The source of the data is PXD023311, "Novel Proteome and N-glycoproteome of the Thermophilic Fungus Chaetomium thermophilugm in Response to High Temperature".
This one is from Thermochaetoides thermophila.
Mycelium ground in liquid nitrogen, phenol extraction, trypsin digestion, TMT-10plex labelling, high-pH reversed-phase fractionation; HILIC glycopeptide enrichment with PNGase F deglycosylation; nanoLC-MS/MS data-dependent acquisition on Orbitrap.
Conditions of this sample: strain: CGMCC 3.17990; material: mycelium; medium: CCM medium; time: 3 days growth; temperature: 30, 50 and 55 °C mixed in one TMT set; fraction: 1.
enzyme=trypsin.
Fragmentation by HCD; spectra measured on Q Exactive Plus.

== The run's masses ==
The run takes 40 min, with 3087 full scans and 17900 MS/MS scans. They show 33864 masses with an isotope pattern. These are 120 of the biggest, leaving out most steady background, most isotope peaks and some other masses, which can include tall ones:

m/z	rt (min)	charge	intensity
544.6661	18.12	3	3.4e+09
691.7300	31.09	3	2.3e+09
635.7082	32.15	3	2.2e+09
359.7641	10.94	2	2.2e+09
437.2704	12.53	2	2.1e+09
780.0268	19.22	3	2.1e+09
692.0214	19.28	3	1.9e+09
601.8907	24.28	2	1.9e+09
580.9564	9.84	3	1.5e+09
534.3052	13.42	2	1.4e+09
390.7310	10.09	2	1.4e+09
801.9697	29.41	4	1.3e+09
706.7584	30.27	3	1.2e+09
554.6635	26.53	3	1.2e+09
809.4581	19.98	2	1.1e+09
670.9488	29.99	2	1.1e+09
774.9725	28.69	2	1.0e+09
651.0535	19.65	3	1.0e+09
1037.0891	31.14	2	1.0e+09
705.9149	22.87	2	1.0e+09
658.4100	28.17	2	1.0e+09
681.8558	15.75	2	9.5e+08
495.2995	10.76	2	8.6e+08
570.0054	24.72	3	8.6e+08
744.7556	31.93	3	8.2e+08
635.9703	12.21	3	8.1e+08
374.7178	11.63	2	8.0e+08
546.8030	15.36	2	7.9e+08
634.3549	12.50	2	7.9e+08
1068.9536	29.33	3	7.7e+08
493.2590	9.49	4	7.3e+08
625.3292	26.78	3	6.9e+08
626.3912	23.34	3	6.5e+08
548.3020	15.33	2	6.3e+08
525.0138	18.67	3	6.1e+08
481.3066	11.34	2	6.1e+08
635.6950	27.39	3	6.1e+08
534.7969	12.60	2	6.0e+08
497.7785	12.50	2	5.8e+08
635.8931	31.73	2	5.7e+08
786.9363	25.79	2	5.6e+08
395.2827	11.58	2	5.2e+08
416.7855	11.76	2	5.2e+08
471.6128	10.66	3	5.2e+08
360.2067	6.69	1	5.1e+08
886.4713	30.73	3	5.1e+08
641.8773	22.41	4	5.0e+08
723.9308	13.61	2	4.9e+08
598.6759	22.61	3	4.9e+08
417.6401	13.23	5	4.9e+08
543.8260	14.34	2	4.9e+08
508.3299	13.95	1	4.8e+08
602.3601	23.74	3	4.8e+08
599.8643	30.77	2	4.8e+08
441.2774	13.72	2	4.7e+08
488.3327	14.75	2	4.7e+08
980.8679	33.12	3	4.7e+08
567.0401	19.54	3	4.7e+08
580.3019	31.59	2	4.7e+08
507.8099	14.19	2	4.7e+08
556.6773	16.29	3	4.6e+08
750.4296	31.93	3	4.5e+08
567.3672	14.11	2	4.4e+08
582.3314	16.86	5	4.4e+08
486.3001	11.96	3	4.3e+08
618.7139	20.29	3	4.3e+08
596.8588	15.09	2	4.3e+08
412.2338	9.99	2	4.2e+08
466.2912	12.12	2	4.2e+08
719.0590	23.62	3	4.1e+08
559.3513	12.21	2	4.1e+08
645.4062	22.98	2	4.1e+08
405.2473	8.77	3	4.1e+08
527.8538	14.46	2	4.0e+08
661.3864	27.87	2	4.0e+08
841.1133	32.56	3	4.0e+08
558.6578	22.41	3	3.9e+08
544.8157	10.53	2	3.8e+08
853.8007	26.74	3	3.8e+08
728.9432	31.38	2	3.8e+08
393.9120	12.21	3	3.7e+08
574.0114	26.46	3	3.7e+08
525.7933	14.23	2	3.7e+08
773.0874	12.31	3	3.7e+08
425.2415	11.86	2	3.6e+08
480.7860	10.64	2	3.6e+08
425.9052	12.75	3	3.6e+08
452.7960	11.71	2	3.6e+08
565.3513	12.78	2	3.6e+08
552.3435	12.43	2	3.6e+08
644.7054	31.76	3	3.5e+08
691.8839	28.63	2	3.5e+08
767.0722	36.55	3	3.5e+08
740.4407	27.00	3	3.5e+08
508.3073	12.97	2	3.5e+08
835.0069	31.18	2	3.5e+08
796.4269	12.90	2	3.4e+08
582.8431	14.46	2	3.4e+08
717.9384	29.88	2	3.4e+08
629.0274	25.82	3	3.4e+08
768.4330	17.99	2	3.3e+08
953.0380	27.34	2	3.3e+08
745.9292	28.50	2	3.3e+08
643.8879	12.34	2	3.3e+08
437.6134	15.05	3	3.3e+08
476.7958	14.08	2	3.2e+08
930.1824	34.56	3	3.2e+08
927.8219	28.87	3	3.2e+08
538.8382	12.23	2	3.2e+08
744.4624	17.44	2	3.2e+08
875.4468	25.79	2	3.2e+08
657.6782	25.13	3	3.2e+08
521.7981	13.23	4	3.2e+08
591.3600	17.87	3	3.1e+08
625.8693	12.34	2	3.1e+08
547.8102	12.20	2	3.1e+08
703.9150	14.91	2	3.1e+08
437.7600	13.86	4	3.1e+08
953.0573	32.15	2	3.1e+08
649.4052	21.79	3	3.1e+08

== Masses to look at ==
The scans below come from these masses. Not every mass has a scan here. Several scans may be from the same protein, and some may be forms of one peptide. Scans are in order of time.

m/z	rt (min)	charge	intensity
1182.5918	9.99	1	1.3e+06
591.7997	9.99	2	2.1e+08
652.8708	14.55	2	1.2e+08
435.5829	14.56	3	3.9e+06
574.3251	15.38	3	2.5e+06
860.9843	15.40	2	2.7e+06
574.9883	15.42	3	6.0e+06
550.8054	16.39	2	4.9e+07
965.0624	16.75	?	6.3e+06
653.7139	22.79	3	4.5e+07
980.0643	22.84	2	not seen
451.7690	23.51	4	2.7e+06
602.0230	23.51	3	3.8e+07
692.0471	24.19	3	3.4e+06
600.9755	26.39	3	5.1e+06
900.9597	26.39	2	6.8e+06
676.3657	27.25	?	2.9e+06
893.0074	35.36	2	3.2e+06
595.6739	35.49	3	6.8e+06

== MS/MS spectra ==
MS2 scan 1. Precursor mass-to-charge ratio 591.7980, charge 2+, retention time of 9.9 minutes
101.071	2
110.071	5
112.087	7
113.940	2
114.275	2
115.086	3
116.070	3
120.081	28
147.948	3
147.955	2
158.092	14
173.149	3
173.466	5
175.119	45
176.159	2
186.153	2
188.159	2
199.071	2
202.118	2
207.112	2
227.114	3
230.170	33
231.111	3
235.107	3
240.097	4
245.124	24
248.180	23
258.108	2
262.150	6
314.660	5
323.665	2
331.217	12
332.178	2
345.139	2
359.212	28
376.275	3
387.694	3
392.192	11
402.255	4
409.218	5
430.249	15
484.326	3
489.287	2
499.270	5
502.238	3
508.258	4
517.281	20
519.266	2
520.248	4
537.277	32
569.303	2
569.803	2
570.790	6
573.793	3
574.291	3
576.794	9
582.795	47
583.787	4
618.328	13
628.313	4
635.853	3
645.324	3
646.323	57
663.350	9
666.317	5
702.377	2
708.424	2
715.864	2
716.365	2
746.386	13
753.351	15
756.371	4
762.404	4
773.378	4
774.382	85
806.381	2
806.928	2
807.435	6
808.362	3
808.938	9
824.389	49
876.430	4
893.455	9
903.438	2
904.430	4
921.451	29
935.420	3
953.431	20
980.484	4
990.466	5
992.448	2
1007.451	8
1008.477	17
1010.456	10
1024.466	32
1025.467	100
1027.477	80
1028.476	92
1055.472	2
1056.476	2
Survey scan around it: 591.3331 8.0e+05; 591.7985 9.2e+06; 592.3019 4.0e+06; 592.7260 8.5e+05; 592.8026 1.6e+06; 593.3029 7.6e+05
Rank 1: [TMT6plex]-EASEQFSR
Conf.: 0.99
Next best: none in contention
Interpreted peaks:
101.071 imm. Q
112.087 imm. R-NH3
120.081 imm. F
158.092 y1-NH3
175.119 y1
207.112 internal FS-CO
230.170 tag ion
235.107 internal FS
240.097 internal EQ-H2O
245.124 y2-NH3
258.108 internal EQ
262.150 y2
331.217 a1
345.139 internal SEQ
359.212 b1
392.192 y3-NH3
402.255 a2
409.218 y3
430.249 b2
489.287 a3
499.270 b3-H2O
517.281 b3
519.266 y4-H2O
520.248 y4-NH3
537.277 y4
582.795 p-H2O 2+
618.328 a4
628.313 b4-H2O
646.323 b4
666.317 y5
746.386 a5
753.351 y6
756.371 b5-H2O
774.382 b5
806.381 y7-H2O
824.389 y7
893.455 a6
903.438 b6-H2O
904.430 b6-NH3
921.451 b6
980.484 a7
990.466 b7-H2O
1008.477 b7

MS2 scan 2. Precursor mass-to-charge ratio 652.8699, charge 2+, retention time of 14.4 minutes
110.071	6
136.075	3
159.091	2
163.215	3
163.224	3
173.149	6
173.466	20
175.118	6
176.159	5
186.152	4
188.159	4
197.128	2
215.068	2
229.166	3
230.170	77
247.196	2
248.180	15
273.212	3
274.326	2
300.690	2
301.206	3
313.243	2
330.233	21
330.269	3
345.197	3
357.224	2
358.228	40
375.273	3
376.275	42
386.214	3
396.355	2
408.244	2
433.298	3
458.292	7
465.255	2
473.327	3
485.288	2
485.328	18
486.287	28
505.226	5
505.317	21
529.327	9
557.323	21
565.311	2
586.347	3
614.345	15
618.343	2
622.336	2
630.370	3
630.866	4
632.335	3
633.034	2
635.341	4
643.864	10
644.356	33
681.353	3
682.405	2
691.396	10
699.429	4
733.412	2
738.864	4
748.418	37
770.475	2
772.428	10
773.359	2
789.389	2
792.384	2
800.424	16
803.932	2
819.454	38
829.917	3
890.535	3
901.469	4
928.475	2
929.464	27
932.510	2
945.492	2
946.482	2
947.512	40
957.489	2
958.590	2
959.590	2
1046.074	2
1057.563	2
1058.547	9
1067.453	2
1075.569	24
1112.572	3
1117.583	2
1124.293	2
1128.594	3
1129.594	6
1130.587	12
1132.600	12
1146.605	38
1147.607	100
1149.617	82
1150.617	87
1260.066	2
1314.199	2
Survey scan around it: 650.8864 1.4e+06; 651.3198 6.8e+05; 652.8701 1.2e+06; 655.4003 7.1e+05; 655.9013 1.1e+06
Rank 1: [TMT6plex]-QQAGWEK[TMT6plex]
Conf.: 0.99
Next best: none in contention
Interpreted peaks:
159.091 imm. W
230.170 tag ion
330.233 a1
358.228 b1
376.275 y1
458.292 a2
465.255 y6-H2O 2+
486.287 b2
505.317 y2
529.327 a3
557.323 b3
586.347 a4
614.345 b4
643.864 p-H2O 2+
644.356 p-NH3 2+
691.396 y3
748.418 y4
772.428 a5
800.424 b5
819.454 y5
901.469 a6
929.464 b6
947.512 y6

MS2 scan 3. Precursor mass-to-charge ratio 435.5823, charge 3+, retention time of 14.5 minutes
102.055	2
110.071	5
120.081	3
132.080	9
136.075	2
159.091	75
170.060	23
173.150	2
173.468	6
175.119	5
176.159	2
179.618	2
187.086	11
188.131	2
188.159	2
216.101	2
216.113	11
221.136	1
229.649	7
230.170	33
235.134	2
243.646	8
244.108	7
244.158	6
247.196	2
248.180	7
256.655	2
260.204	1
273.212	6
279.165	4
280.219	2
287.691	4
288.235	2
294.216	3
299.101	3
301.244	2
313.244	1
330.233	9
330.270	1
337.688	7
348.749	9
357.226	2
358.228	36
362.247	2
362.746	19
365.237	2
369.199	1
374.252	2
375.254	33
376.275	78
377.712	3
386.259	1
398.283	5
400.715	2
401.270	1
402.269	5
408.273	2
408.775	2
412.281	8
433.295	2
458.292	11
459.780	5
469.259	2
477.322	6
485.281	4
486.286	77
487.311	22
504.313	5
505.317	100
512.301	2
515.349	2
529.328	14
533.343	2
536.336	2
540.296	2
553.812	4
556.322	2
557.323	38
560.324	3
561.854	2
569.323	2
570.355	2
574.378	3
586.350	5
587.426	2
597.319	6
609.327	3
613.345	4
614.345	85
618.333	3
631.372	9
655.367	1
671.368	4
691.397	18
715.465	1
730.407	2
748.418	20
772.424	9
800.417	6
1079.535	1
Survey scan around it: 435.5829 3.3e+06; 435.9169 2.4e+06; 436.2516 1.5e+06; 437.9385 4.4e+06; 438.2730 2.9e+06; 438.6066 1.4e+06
Same neutral mass as scan 2, in a different charge state and at about the same time. Recurring here: scan 2's b2, b3, b4, b5, y1, y2, y3 and y4.
Rank 1: [TMT6plex]-QQAGWEK[TMT6plex]
Conf.: 0.99
Next best: none in contention
Interpreted peaks:
102.055 imm. E
159.091 imm. W
216.113 internal GW-CO
230.170 tag ion
244.108 internal GW
244.158 y2-H2O 2+
330.233 a1
337.688 y3-NH3 2+
358.228 b1
376.275 y1
458.292 a2
469.259 b2-NH3
486.286 b2
487.311 y2-H2O
505.317 y2
529.328 a3
540.296 b3-NH3
557.323 b3
586.350 a4
597.319 b4-NH3
614.345 b4
691.397 y3
730.407 y4-H2O
748.418 y4
772.424 a5
800.417 b5

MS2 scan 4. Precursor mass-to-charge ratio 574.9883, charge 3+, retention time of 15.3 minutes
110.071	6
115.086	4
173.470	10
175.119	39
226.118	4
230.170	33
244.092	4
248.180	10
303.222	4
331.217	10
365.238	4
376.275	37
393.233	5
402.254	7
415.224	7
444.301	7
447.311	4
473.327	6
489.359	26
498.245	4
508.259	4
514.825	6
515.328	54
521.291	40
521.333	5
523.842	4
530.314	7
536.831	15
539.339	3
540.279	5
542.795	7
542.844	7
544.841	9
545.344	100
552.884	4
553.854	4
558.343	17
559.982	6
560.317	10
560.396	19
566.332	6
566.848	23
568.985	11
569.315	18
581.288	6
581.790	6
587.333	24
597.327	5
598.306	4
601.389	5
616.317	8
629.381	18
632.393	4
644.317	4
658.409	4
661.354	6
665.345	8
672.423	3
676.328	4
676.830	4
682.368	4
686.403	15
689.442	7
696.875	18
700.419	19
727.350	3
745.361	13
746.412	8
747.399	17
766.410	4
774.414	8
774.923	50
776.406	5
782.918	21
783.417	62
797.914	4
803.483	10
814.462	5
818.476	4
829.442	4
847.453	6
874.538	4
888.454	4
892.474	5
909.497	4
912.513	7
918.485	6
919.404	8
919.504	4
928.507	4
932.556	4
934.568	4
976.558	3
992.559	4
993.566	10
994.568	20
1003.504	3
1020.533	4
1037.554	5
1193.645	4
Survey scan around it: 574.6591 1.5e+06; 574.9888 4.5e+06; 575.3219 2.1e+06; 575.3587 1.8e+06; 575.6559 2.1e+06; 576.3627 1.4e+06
Rank 1: [TMT6plex]-YQPQTAN[Deamidated]EAIK[TMT6plex] isolated at M+1
Conf.: 0.45
Next best: [TMT6plex]-YQPQTANEAIK[TMT6plex] isolated at M+2 (prob. 0.45)
Interpreted peaks (top candidate):
230.170 tag ion
365.238 a1
376.275 y1
393.233 b1
489.359 y2
521.291 b2
560.396 y3
568.985 p-NH3 3+
569.315 p-NH3 3+ isotope
672.423 y4-NH3
689.442 y4
746.412 b4
829.442 b5-H2O
847.453 b5
918.485 b6
976.558 y7

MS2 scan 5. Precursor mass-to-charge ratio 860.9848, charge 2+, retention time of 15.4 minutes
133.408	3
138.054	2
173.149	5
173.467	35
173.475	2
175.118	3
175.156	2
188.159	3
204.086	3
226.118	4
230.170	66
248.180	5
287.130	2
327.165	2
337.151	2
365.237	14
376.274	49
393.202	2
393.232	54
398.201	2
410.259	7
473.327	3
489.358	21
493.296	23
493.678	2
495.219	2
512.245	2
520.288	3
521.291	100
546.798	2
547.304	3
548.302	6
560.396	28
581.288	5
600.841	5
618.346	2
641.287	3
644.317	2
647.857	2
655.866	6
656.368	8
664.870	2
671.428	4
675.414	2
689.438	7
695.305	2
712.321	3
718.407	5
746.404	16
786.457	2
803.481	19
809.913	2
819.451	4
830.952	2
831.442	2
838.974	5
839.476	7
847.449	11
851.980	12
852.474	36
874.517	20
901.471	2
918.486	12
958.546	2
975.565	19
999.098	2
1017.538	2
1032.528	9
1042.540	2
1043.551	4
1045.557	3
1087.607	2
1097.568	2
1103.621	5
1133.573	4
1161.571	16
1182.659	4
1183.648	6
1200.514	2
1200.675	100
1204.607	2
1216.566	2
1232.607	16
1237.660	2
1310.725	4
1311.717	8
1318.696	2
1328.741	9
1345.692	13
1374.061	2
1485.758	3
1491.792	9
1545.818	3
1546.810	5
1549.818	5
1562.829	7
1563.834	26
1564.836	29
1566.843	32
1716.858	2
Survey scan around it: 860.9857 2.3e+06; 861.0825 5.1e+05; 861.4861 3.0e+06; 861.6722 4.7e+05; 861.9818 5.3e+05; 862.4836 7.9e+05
Rank 1: [TMT6plex]-YQPQTANEAIK[TMT6plex]
Conf.: 0.99
Next best: none in contention
Interpreted peaks:
226.118 internal QP
230.170 tag ion
327.165 internal PQT
365.237 a1
376.274 y1
393.232 b1
398.201 internal PQTA
489.358 y2
493.296 a2
512.245 internal PQTAN
521.291 b2
560.396 y3
600.841 y9 2+
618.346 b3
641.287 internal PQTANE
655.866 y10-H2O 2+
656.368 y10-H2O 2+ isotope
664.870 y10 2+
671.428 y4-H2O
689.438 y4
718.407 a4
746.404 b4
786.457 y5-NH3
803.481 y5
819.451 a5
847.449 b5
851.980 p-H2O 2+
852.474 p-NH3 2+
874.517 y6
918.486 b6
958.546 y7-NH3
975.565 y7
1032.528 b7
1103.621 y8
1133.573 a8
1161.571 b8
1182.659 y9-H2O
1183.648 y9-NH3
1200.675 y9
1204.607 a9
1232.607 b9
1310.725 y10-H2O
1311.717 y10-NH3
1328.741 y10
1345.692 b10

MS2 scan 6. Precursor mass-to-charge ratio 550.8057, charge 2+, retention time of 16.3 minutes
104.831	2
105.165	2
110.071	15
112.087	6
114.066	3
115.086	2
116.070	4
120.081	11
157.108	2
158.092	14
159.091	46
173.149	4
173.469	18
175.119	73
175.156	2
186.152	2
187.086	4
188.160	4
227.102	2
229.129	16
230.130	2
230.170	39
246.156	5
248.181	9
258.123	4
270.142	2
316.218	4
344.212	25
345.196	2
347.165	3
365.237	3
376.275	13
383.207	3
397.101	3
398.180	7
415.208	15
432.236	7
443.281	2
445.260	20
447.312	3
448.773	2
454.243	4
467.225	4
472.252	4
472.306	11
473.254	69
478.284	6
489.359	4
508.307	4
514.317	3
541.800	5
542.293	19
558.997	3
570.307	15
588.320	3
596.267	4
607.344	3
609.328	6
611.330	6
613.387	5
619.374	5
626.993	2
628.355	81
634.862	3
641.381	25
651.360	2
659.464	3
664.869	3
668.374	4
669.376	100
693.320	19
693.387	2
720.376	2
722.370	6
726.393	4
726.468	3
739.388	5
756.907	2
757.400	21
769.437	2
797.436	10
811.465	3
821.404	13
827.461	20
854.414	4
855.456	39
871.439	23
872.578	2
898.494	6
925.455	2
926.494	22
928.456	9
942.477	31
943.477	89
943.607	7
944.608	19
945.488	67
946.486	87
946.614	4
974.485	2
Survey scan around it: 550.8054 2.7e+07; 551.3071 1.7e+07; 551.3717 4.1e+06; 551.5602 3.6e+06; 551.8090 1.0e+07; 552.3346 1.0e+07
Rank 1: [TMT6plex]-NEPVWAR
Conf.: 0.99
Next best: none in contention
Interpreted peaks:
112.087 imm. R-NH3
157.108 y1-H2O
158.092 y1-NH3
159.091 imm. W
175.119 y1
227.102 internal EP
229.129 y2-NH3
230.130 internal WA-CO
230.170 tag ion
246.156 y2
258.123 internal WA
316.218 a1
344.212 b1
383.207 internal PVW
415.208 y3-NH3
432.236 y3
445.260 a2
454.243 internal PVWA
473.254 b2
541.800 p-H2O 2+
542.293 p-NH3 2+
570.307 b3
611.330 y5-NH3
628.355 y5
641.381 a4
651.360 b4-H2O
669.376 b4
739.388 y6-H2O
757.400 y6
827.461 a5
855.456 b5
898.494 a6
926.494 b6
Likely co-fragmented peptide: [TMT6plex]-TFMPDHPEYER, charge 3, m/z 550.93; its peaks: y3 467.225, b2 478.284, y4 596.267, b3 609.328, y5 693.320, b5 821.404

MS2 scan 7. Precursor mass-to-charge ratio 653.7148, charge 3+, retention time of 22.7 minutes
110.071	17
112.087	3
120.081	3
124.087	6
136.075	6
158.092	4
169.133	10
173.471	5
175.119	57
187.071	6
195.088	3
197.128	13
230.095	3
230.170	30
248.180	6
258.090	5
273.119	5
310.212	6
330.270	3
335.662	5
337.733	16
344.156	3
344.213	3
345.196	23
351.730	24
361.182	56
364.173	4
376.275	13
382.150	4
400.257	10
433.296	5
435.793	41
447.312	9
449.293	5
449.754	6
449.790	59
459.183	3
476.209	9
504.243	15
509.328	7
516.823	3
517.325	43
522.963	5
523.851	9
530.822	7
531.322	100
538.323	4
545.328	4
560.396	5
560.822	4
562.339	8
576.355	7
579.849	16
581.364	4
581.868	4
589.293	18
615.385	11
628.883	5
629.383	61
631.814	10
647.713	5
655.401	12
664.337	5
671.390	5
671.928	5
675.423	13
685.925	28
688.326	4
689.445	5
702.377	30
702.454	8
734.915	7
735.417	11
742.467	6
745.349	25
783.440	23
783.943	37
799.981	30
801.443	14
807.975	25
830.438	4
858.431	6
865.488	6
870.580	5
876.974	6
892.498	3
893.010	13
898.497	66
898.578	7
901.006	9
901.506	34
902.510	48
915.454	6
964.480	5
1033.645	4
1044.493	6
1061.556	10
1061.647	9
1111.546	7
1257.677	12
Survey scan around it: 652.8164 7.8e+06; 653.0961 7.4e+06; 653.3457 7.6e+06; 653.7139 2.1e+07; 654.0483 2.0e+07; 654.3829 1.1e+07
Rank 1: [TMT6plex]-DK[TMT6plex]PVYPVILDADR
Conf.: 0.99
Next best: none in contention
Interpreted peaks:
112.087 imm. R-NH3
136.075 imm. Y
158.092 y1-NH3
169.133 internal PV-CO
175.119 y1
187.071 internal DA
197.128 internal PV
230.095 y4-NH3 2+
230.170 tag ion
273.119 y2-NH3
310.212 internal PVI
344.156 y3-NH3
345.196 b1
351.730 b2 2+
361.182 y3
400.257 b3 2+
449.754 y8 2+
449.790 b4 2+
459.183 y4-NH3
476.209 y4
531.322 b5 2+
538.323 internal PVILD
579.849 b6 2+
589.293 y5
629.383 b7 2+
647.713 p-H2O 3+
685.925 b8 2+
702.377 y6
702.454 b2
742.467 b9 2+
783.440 y7-H2O
799.981 b10 2+
801.443 y7
807.975 y12 2+
870.580 a4
893.010 b12 2+
898.497 y8
898.578 b4
1033.645 a5
1061.556 y9
1061.647 b5
1257.677 y11
Likely co-fragmented peptide: [TMT6plex]-NC[Carbamidomethyl]PSGLGEPC[Carbamidomethyl]FDK[TMT6plex]LEAK[TMT6plex], charge 4, m/z 653.10; its peaks: y1 376.275, y2 447.312, b2 504.243, y3 576.355, b4 688.326, b5 745.349, b6 858.431, b7 915.454, b8 1044.493

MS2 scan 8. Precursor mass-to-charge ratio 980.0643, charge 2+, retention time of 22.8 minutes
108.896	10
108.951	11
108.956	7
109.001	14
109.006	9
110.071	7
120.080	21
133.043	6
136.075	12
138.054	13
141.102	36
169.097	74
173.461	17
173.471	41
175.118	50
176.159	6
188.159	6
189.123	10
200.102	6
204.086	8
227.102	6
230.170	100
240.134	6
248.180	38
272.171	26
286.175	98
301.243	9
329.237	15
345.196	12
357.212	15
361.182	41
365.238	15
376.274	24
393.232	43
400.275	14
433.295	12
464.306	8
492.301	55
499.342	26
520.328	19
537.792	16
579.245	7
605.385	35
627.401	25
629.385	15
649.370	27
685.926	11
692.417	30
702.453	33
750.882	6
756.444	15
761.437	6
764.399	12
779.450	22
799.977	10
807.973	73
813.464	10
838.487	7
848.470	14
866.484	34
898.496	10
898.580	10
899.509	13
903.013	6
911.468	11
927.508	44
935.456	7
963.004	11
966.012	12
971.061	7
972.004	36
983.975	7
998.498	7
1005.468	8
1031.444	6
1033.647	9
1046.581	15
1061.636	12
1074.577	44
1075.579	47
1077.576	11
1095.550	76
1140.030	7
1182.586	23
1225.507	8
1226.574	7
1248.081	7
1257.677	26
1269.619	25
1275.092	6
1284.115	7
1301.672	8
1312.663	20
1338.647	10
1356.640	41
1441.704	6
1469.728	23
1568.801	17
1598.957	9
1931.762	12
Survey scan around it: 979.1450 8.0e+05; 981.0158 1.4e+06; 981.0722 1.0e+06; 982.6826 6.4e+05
The same neutral mass as scan 7, in a different charge state and at about the same time. The peaks in common include that scan's b7 2+, b8 2+, b10 2+, y1, y3, y8, y11 and y12 2+.
Rank 1: [TMT6plex]-DK[TMT6plex]PVYPVILDADR
Conf.: 0.99
Next best: none in contention
Interpreted peaks:
136.075 imm. Y
175.118 y1
230.170 tag ion
345.196 b1
361.182 y3
629.385 b7 2+
685.926 b8 2+
702.453 b2
799.977 b10 2+
807.973 y12 2+
898.496 y8
898.580 b4
971.061 p-H2O 2+
1033.647 a5
1061.636 b5
1257.677 y11
1598.957 b10

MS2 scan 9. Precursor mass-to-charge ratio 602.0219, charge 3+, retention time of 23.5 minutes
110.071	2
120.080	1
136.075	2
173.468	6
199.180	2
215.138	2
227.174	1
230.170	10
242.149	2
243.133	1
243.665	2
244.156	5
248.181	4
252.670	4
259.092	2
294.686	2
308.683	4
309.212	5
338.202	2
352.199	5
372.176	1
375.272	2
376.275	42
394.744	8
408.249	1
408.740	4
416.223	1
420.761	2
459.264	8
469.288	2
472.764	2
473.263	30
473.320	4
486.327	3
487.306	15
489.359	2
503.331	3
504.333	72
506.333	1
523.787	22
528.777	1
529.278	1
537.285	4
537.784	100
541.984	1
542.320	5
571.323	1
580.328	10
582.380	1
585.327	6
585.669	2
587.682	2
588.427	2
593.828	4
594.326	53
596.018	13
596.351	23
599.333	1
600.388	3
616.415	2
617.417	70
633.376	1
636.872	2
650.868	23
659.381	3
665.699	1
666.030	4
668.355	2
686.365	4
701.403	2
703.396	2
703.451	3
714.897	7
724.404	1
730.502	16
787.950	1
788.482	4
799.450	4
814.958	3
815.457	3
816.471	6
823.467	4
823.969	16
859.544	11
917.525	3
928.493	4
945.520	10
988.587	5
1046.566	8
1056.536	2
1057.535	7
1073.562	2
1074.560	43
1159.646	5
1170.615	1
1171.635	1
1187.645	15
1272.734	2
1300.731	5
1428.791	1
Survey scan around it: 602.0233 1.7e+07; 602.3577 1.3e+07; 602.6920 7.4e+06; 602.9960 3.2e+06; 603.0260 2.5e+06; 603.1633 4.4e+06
Rank 1: [TMT6plex]-RTESIEEILQK[TMT6plex]
Conf.: 0.99
Next best: none in contention
Interpreted peaks:
199.180 internal IL-CO
215.138 internal IE-CO
227.174 internal IL
230.170 tag ion
242.149 internal LQ
243.133 internal IE
244.156 y2-NH3 2+
252.670 y2 2+
259.092 internal EE
308.683 b3 2+
309.212 y3 2+
352.199 b4 2+
372.176 internal IEE
376.275 y1
408.740 b5 2+
473.263 b6 2+
486.327 y2-H2O
487.306 y2-NH3
504.333 y2
528.777 b7-H2O 2+
529.278 b7-H2O 2+ isotope
537.784 b7 2+
594.326 b8 2+
596.018 p-H2O 3+
596.351 p-NH3 3+
599.333 b3-NH3
600.388 y3-NH3
617.417 y3
650.868 b9 2+
659.381 y9 2+
686.365 b4-NH3
703.396 b4
714.897 b10 2+
730.502 y4
788.482 a5
799.450 b5-NH3
816.471 b5
859.544 y5
917.525 a6
928.493 b6-NH3
945.520 b6
988.587 y6
1046.566 a7
1057.535 b7-NH3
1074.560 b7
1159.646 a8
1170.615 b8-NH3
1187.645 b8
1272.734 a9
1300.731 b9
1428.791 b10

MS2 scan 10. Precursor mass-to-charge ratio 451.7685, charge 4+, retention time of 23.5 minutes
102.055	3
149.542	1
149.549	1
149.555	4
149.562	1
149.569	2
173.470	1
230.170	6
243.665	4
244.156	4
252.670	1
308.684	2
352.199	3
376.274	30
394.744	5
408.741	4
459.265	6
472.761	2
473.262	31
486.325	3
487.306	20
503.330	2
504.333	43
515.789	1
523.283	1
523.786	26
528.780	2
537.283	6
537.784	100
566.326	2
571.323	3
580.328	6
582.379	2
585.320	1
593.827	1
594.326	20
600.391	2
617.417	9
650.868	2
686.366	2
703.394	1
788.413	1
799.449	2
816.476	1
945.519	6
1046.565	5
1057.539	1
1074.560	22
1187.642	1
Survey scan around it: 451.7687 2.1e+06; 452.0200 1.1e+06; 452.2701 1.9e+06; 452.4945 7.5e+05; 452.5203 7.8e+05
Same neutral mass as scan 9, in a different charge state and at about the same time. Shared peaks include that scan's b7 2+, b8, b8 2+, b9 2+, y1, y2, y2 2+ and y3.
Rank 1: [TMT6plex]-RTESIEEILQK[TMT6plex]
Conf.: 0.99
Next best: none in contention
Interpreted peaks:
102.055 imm. E
230.170 tag ion
244.156 y2-NH3 2+
252.670 y2 2+
308.684 b3 2+
352.199 b4 2+
376.274 y1
408.741 b5 2+
473.262 b6 2+
486.325 y2-H2O
487.306 y2-NH3
504.333 y2
528.780 b7-H2O 2+
537.784 b7 2+
585.320 b8-H2O 2+
594.326 b8 2+
600.391 y3-NH3
617.417 y3
650.868 b9 2+
686.366 b4-NH3
703.394 b4
799.449 b5-NH3
816.476 b5
945.519 b6
1046.565 a7
1057.539 b7-NH3
1074.560 b7
1187.642 b8

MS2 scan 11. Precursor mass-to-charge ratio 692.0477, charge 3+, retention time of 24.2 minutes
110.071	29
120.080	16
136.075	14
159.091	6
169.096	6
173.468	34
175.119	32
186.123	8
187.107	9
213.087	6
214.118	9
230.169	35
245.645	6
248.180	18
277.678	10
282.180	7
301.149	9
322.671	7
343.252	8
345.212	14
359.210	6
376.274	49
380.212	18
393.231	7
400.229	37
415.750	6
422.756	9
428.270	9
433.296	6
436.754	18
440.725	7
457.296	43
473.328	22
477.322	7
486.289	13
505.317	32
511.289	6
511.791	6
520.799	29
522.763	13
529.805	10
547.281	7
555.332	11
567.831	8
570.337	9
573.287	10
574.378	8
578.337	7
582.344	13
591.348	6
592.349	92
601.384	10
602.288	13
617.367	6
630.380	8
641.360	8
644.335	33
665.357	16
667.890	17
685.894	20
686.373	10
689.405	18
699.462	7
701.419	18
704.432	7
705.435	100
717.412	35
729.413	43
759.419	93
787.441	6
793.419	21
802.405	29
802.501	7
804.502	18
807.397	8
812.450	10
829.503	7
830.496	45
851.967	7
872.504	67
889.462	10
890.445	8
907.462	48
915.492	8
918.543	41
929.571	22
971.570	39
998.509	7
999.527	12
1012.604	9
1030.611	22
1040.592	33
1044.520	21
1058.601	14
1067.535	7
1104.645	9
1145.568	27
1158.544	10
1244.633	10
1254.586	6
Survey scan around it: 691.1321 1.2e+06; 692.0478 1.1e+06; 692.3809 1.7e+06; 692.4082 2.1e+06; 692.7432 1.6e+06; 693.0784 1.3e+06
Rank 1: [TMT6plex]-LNPYLVTHNQYLVDR
Conf.: 0.99
Next best: none in contention
Interpreted peaks:
110.071 imm. H
136.075 imm. Y
175.119 y1
230.169 tag ion
343.252 b1
457.296 b2
522.763 y8 2+
573.287 y9 2+
641.360 b9 2+
665.357 y5
686.373 p-NH3 3+
717.412 b4
793.419 y6
802.501 a5
830.496 b5
907.462 y7
929.571 b6
1012.604 b7-H2O
1030.611 b7
1044.520 y8
1145.568 y9
1244.633 y10

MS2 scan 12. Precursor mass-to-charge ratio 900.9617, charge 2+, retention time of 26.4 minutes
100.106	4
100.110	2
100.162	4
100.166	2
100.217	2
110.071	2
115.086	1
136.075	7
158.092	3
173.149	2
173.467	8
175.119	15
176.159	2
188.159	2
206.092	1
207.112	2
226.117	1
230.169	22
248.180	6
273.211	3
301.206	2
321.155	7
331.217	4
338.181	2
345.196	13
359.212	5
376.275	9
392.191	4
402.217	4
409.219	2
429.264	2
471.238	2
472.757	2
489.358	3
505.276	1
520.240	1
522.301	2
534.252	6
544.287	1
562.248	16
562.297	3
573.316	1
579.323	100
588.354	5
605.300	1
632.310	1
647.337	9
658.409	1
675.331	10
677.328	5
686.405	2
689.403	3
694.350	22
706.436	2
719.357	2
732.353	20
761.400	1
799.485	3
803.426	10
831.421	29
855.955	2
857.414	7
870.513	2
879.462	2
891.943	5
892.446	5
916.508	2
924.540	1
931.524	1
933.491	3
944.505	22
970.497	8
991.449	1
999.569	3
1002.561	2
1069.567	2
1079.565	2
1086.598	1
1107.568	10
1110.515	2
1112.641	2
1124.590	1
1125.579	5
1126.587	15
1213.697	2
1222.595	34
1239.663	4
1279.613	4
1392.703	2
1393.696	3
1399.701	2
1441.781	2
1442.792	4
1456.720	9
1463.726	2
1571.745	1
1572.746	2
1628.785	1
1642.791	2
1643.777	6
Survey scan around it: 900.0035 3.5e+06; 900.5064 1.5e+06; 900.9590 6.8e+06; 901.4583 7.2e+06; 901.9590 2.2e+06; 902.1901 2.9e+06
Rank 1: [TMT6plex]-DGC[Carbamidomethyl]IGVLYN[Deamidated]GLAYR
Conf.: 0.99
Next best: none in contention
Interpreted peaks:
136.075 imm. Y
158.092 y1-NH3
175.119 y1
230.169 tag ion
321.155 y2-NH3
338.181 y2
345.196 b1
392.191 y3-NH3
402.217 b2
409.219 y3
505.276 y4-NH3
522.301 y4
534.252 a3
562.248 b3
562.297 y5-NH3
579.323 y5
647.337 a4
675.331 b4
677.328 y6-NH3
694.350 y6
732.353 b5
803.426 a6
831.421 b6
857.414 y7
892.446 p-NH3 2+
916.508 a7
944.505 b7
970.497 y8
1069.567 y9
1107.568 b8
1126.587 y10
1222.595 b9
1239.663 y11
1279.613 b10
1392.703 b11
1393.696 b11 isotope
1399.701 y12
1456.720 y13
1463.726 b12

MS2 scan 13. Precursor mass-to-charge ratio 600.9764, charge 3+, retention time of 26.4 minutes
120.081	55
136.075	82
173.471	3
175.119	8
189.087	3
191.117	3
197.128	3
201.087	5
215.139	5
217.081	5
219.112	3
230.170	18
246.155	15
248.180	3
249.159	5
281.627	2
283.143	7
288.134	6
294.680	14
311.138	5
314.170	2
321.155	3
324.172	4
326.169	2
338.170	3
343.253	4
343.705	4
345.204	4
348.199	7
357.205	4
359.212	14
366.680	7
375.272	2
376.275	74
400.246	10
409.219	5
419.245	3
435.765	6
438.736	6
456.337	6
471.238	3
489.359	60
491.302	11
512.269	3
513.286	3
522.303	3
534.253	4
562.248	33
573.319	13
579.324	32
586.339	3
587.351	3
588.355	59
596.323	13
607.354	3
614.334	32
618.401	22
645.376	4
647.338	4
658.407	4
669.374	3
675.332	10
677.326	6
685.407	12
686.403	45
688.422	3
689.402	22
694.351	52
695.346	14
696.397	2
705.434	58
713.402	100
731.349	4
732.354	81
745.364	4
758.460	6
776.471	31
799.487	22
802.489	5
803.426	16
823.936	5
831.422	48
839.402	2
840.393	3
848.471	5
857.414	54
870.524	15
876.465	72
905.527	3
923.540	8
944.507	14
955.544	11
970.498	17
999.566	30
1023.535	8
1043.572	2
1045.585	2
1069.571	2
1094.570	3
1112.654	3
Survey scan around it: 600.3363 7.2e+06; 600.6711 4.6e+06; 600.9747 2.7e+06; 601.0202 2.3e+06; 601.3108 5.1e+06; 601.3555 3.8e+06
Same neutral mass as scan 12, in a different charge state and at about the same time. Shared peaks include scan 12's y1, y3, y4, y5, y6, y7, y8 and y9.
Rank 1: [TMT6plex]-DGC[Carbamidomethyl]IGVLYN[Deamidated]GLAYR
Conf.: 0.99
Next best: none in contention
Interpreted peaks:
136.075 imm. Y
175.119 y1
230.170 tag ion
321.155 y2-NH3
409.219 y3
522.303 y4
534.253 a3
562.248 b3
579.324 y5
647.338 a4
675.332 b4
677.326 y6-NH3
694.351 y6
732.354 b5
803.426 a6
831.422 b6
840.393 y7-NH3
857.414 y7
944.507 b7
970.498 y8
1069.571 y9

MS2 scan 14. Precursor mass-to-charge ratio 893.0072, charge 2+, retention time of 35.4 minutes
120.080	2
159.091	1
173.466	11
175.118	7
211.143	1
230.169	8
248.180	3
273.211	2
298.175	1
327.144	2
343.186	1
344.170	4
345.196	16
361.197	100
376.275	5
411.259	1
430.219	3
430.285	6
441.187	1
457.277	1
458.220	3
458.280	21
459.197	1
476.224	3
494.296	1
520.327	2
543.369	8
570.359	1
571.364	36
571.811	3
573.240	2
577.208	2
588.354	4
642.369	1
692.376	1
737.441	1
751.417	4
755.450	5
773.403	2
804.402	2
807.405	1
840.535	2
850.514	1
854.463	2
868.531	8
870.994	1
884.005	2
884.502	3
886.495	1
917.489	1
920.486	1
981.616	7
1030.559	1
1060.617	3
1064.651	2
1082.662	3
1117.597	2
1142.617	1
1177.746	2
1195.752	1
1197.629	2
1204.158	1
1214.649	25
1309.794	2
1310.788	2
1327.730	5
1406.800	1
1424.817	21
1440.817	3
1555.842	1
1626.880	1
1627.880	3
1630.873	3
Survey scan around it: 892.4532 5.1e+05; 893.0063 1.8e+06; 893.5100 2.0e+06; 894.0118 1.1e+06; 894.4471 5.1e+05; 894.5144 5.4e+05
Rank 1: [TMT6plex]-DLLPSLLTLNN[Deamidated]WR
Conf.: 0.99
Next best: none in contention
Interpreted peaks:
159.091 imm. W
175.118 y1
211.143 internal LP
230.169 tag ion
298.175 internal LPS
343.186 y2-H2O
344.170 y2-NH3
345.196 b1
361.197 y2
411.259 internal LLPS
430.285 a2
458.280 b2
459.197 y3-NH3
476.224 y3
543.369 a3
571.364 b3
573.240 y4-NH3
737.441 b5-H2O
755.450 b5
804.402 y6
840.535 a6
850.514 b6-H2O
868.531 b6
884.005 p-H2O 2+
884.502 p-H2O 2+ isotope
917.489 y7
981.616 b7
1030.559 y8
1064.651 b8-H2O
1082.662 b8
1117.597 y9
1177.746 b9-H2O
1195.752 b9
1197.629 y10-NH3
1214.649 y10
1309.794 b10
1310.788 b10 isotope
1327.730 y11
1406.800 b11-H2O
1424.817 b11
1440.817 y12

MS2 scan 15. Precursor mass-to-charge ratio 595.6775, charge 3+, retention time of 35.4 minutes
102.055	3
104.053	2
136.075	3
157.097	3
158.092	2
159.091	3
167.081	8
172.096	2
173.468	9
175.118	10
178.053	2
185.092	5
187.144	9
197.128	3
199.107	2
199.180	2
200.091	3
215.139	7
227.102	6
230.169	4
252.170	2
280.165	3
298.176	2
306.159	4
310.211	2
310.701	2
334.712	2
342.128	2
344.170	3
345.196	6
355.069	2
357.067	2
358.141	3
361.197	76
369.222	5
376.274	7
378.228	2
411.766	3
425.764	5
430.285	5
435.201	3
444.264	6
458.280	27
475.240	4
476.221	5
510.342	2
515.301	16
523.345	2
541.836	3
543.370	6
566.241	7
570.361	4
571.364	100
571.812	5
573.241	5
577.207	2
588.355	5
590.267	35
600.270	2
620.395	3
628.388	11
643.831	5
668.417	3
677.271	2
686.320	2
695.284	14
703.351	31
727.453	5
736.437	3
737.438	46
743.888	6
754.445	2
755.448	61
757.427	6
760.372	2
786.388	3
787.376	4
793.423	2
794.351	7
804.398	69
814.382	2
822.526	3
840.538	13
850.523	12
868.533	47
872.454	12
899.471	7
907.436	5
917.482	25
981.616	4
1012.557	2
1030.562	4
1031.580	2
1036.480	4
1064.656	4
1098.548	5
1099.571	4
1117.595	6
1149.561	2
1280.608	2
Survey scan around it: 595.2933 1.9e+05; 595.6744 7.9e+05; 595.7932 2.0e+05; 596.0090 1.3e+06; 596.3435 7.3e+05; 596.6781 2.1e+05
The same neutral mass as scan 14, at another charge and at about the same time. Recurring here: that scan's b7, y1, y2, y3, y6, y7, y8 and y9.
Rank 1: [TMT6plex]-DLLPSLLTLNN[Deamidated]WR
Conf.: 0.80
Next best: [TMT6plex]-DLLPSLLTLN[Deamidated]NWR (prob. 0.05)
Interpreted peaks (top candidate):
157.097 internal PS-CO
158.092 y1-NH3
159.091 imm. W
167.081 internal PS-H2O
175.118 y1
185.092 internal PS
187.144 internal LT-CO
197.128 internal LT-H2O
215.139 internal LT
230.169 tag ion
280.165 internal LPS-H2O
298.176 internal LPS
344.170 y2-NH3
345.196 b1
361.197 y2
430.285 a2
458.280 b2
476.221 y3
543.370 a3
571.364 b3
573.241 y4-NH3
590.267 y4
668.417 b4
686.320 y5-NH3
703.351 y5
727.453 a5
737.438 b5-H2O
755.448 b5
786.388 y6-H2O
787.376 y6-NH3
804.398 y6
840.538 a6
850.523 b6-H2O
868.533 b6
899.471 y7-H2O
917.482 y7
981.616 b7
1012.557 y8-H2O
1030.562 y8
1064.656 b8-H2O
1117.595 y9

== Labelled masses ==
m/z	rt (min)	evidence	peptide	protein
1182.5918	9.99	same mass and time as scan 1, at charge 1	[TMT6plex]-EASEQFSR	Saccharopine dehydrogenase [NAD(+), L-lysine-forming] (G0SF14)
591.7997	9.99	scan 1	[TMT6plex]-EASEQFSR	Saccharopine dehydrogenase [NAD(+), L-lysine-forming] (G0SF14)
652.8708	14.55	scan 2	[TMT6plex]-QQAGWEK[TMT6plex]	Saccharopine dehydrogenase [NAD(+), L-lysine-forming] (G0SF14)
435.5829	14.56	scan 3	[TMT6plex]-QQAGWEK[TMT6plex]	Saccharopine dehydrogenase [NAD(+), L-lysine-forming] (G0SF14)
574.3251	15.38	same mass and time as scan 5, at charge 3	[TMT6plex]-YQPQTANEAIK[TMT6plex]	C2H2-type domain-containing protein (G0SBK5)
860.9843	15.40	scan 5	[TMT6plex]-YQPQTANEAIK[TMT6plex]	C2H2-type domain-containing protein (G0SBK5)
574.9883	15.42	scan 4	[TMT6plex]-YQPQTAN[Deamidated]EAIK[TMT6plex] isolated at M+1 (uncertain)	C2H2-type domain-containing protein (G0SBK5)
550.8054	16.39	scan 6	[TMT6plex]-NEPVWAR	Saccharopine dehydrogenase [NAD(+), L-lysine-forming] (G0SF14)
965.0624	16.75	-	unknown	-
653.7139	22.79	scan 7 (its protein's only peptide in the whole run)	[TMT6plex]-DK[TMT6plex]PVYPVILDADR	phenylalanine--tRNA ligase (G0S5P2) (rests on one peptide)
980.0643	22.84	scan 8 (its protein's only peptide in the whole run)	[TMT6plex]-DK[TMT6plex]PVYPVILDADR	phenylalanine--tRNA ligase (G0S5P2) (rests on one peptide)
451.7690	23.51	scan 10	[TMT6plex]-RTESIEEILQK[TMT6plex]	Putative transcription elongation factor (G0SF55)
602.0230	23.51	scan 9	[TMT6plex]-RTESIEEILQK[TMT6plex]	Putative transcription elongation factor (G0SF55)
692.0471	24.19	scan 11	[TMT6plex]-LNPYLVTHNQYLVDR	C2H2-type domain-containing protein (G0SBK5)
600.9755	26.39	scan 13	[TMT6plex]-DGC[Carbamidomethyl]IGVLYN[Deamidated]GLAYR	Putative transcription elongation factor (G0SF55)
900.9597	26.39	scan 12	[TMT6plex]-DGC[Carbamidomethyl]IGVLYN[Deamidated]GLAYR	Putative transcription elongation factor (G0SF55)
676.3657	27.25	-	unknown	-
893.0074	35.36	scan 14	[TMT6plex]-DLLPSLLTLNN[Deamidated]WR	Saccharopine dehydrogenase [NAD(+), L-lysine-forming] (G0SF14)
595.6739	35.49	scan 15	[TMT6plex]-DLLPSLLTLNN[Deamidated]WR (site uncertain)	Saccharopine dehydrogenase [NAD(+), L-lysine-forming] (G0SF14)

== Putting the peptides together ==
- Scans 1, 2, 3, 6, 14 and 15: 4 peptides of Saccharopine dehydrogenase [NAD(+), L-lysine-forming] (CTHT_0060440, G0SF14, Chaetomium thermophilum). These scans cover residues 99-105 and 346-373 of its 392 residues.
- Scans 4, 5 and 11: 2 peptides of C2H2-type domain-containing protein (CTHT_0053900, G0SBK5, Chaetomium thermophilum). These scans cover residues 412-422 and 713-727 of its 1257 residues.
- Scans 9, 10, 12 and 13: 2 peptides of Putative transcription elongation factor (CTHT_0060860, G0SF55, Chaetomium thermophilum). These scans cover residues 146-170 of its 303 residues.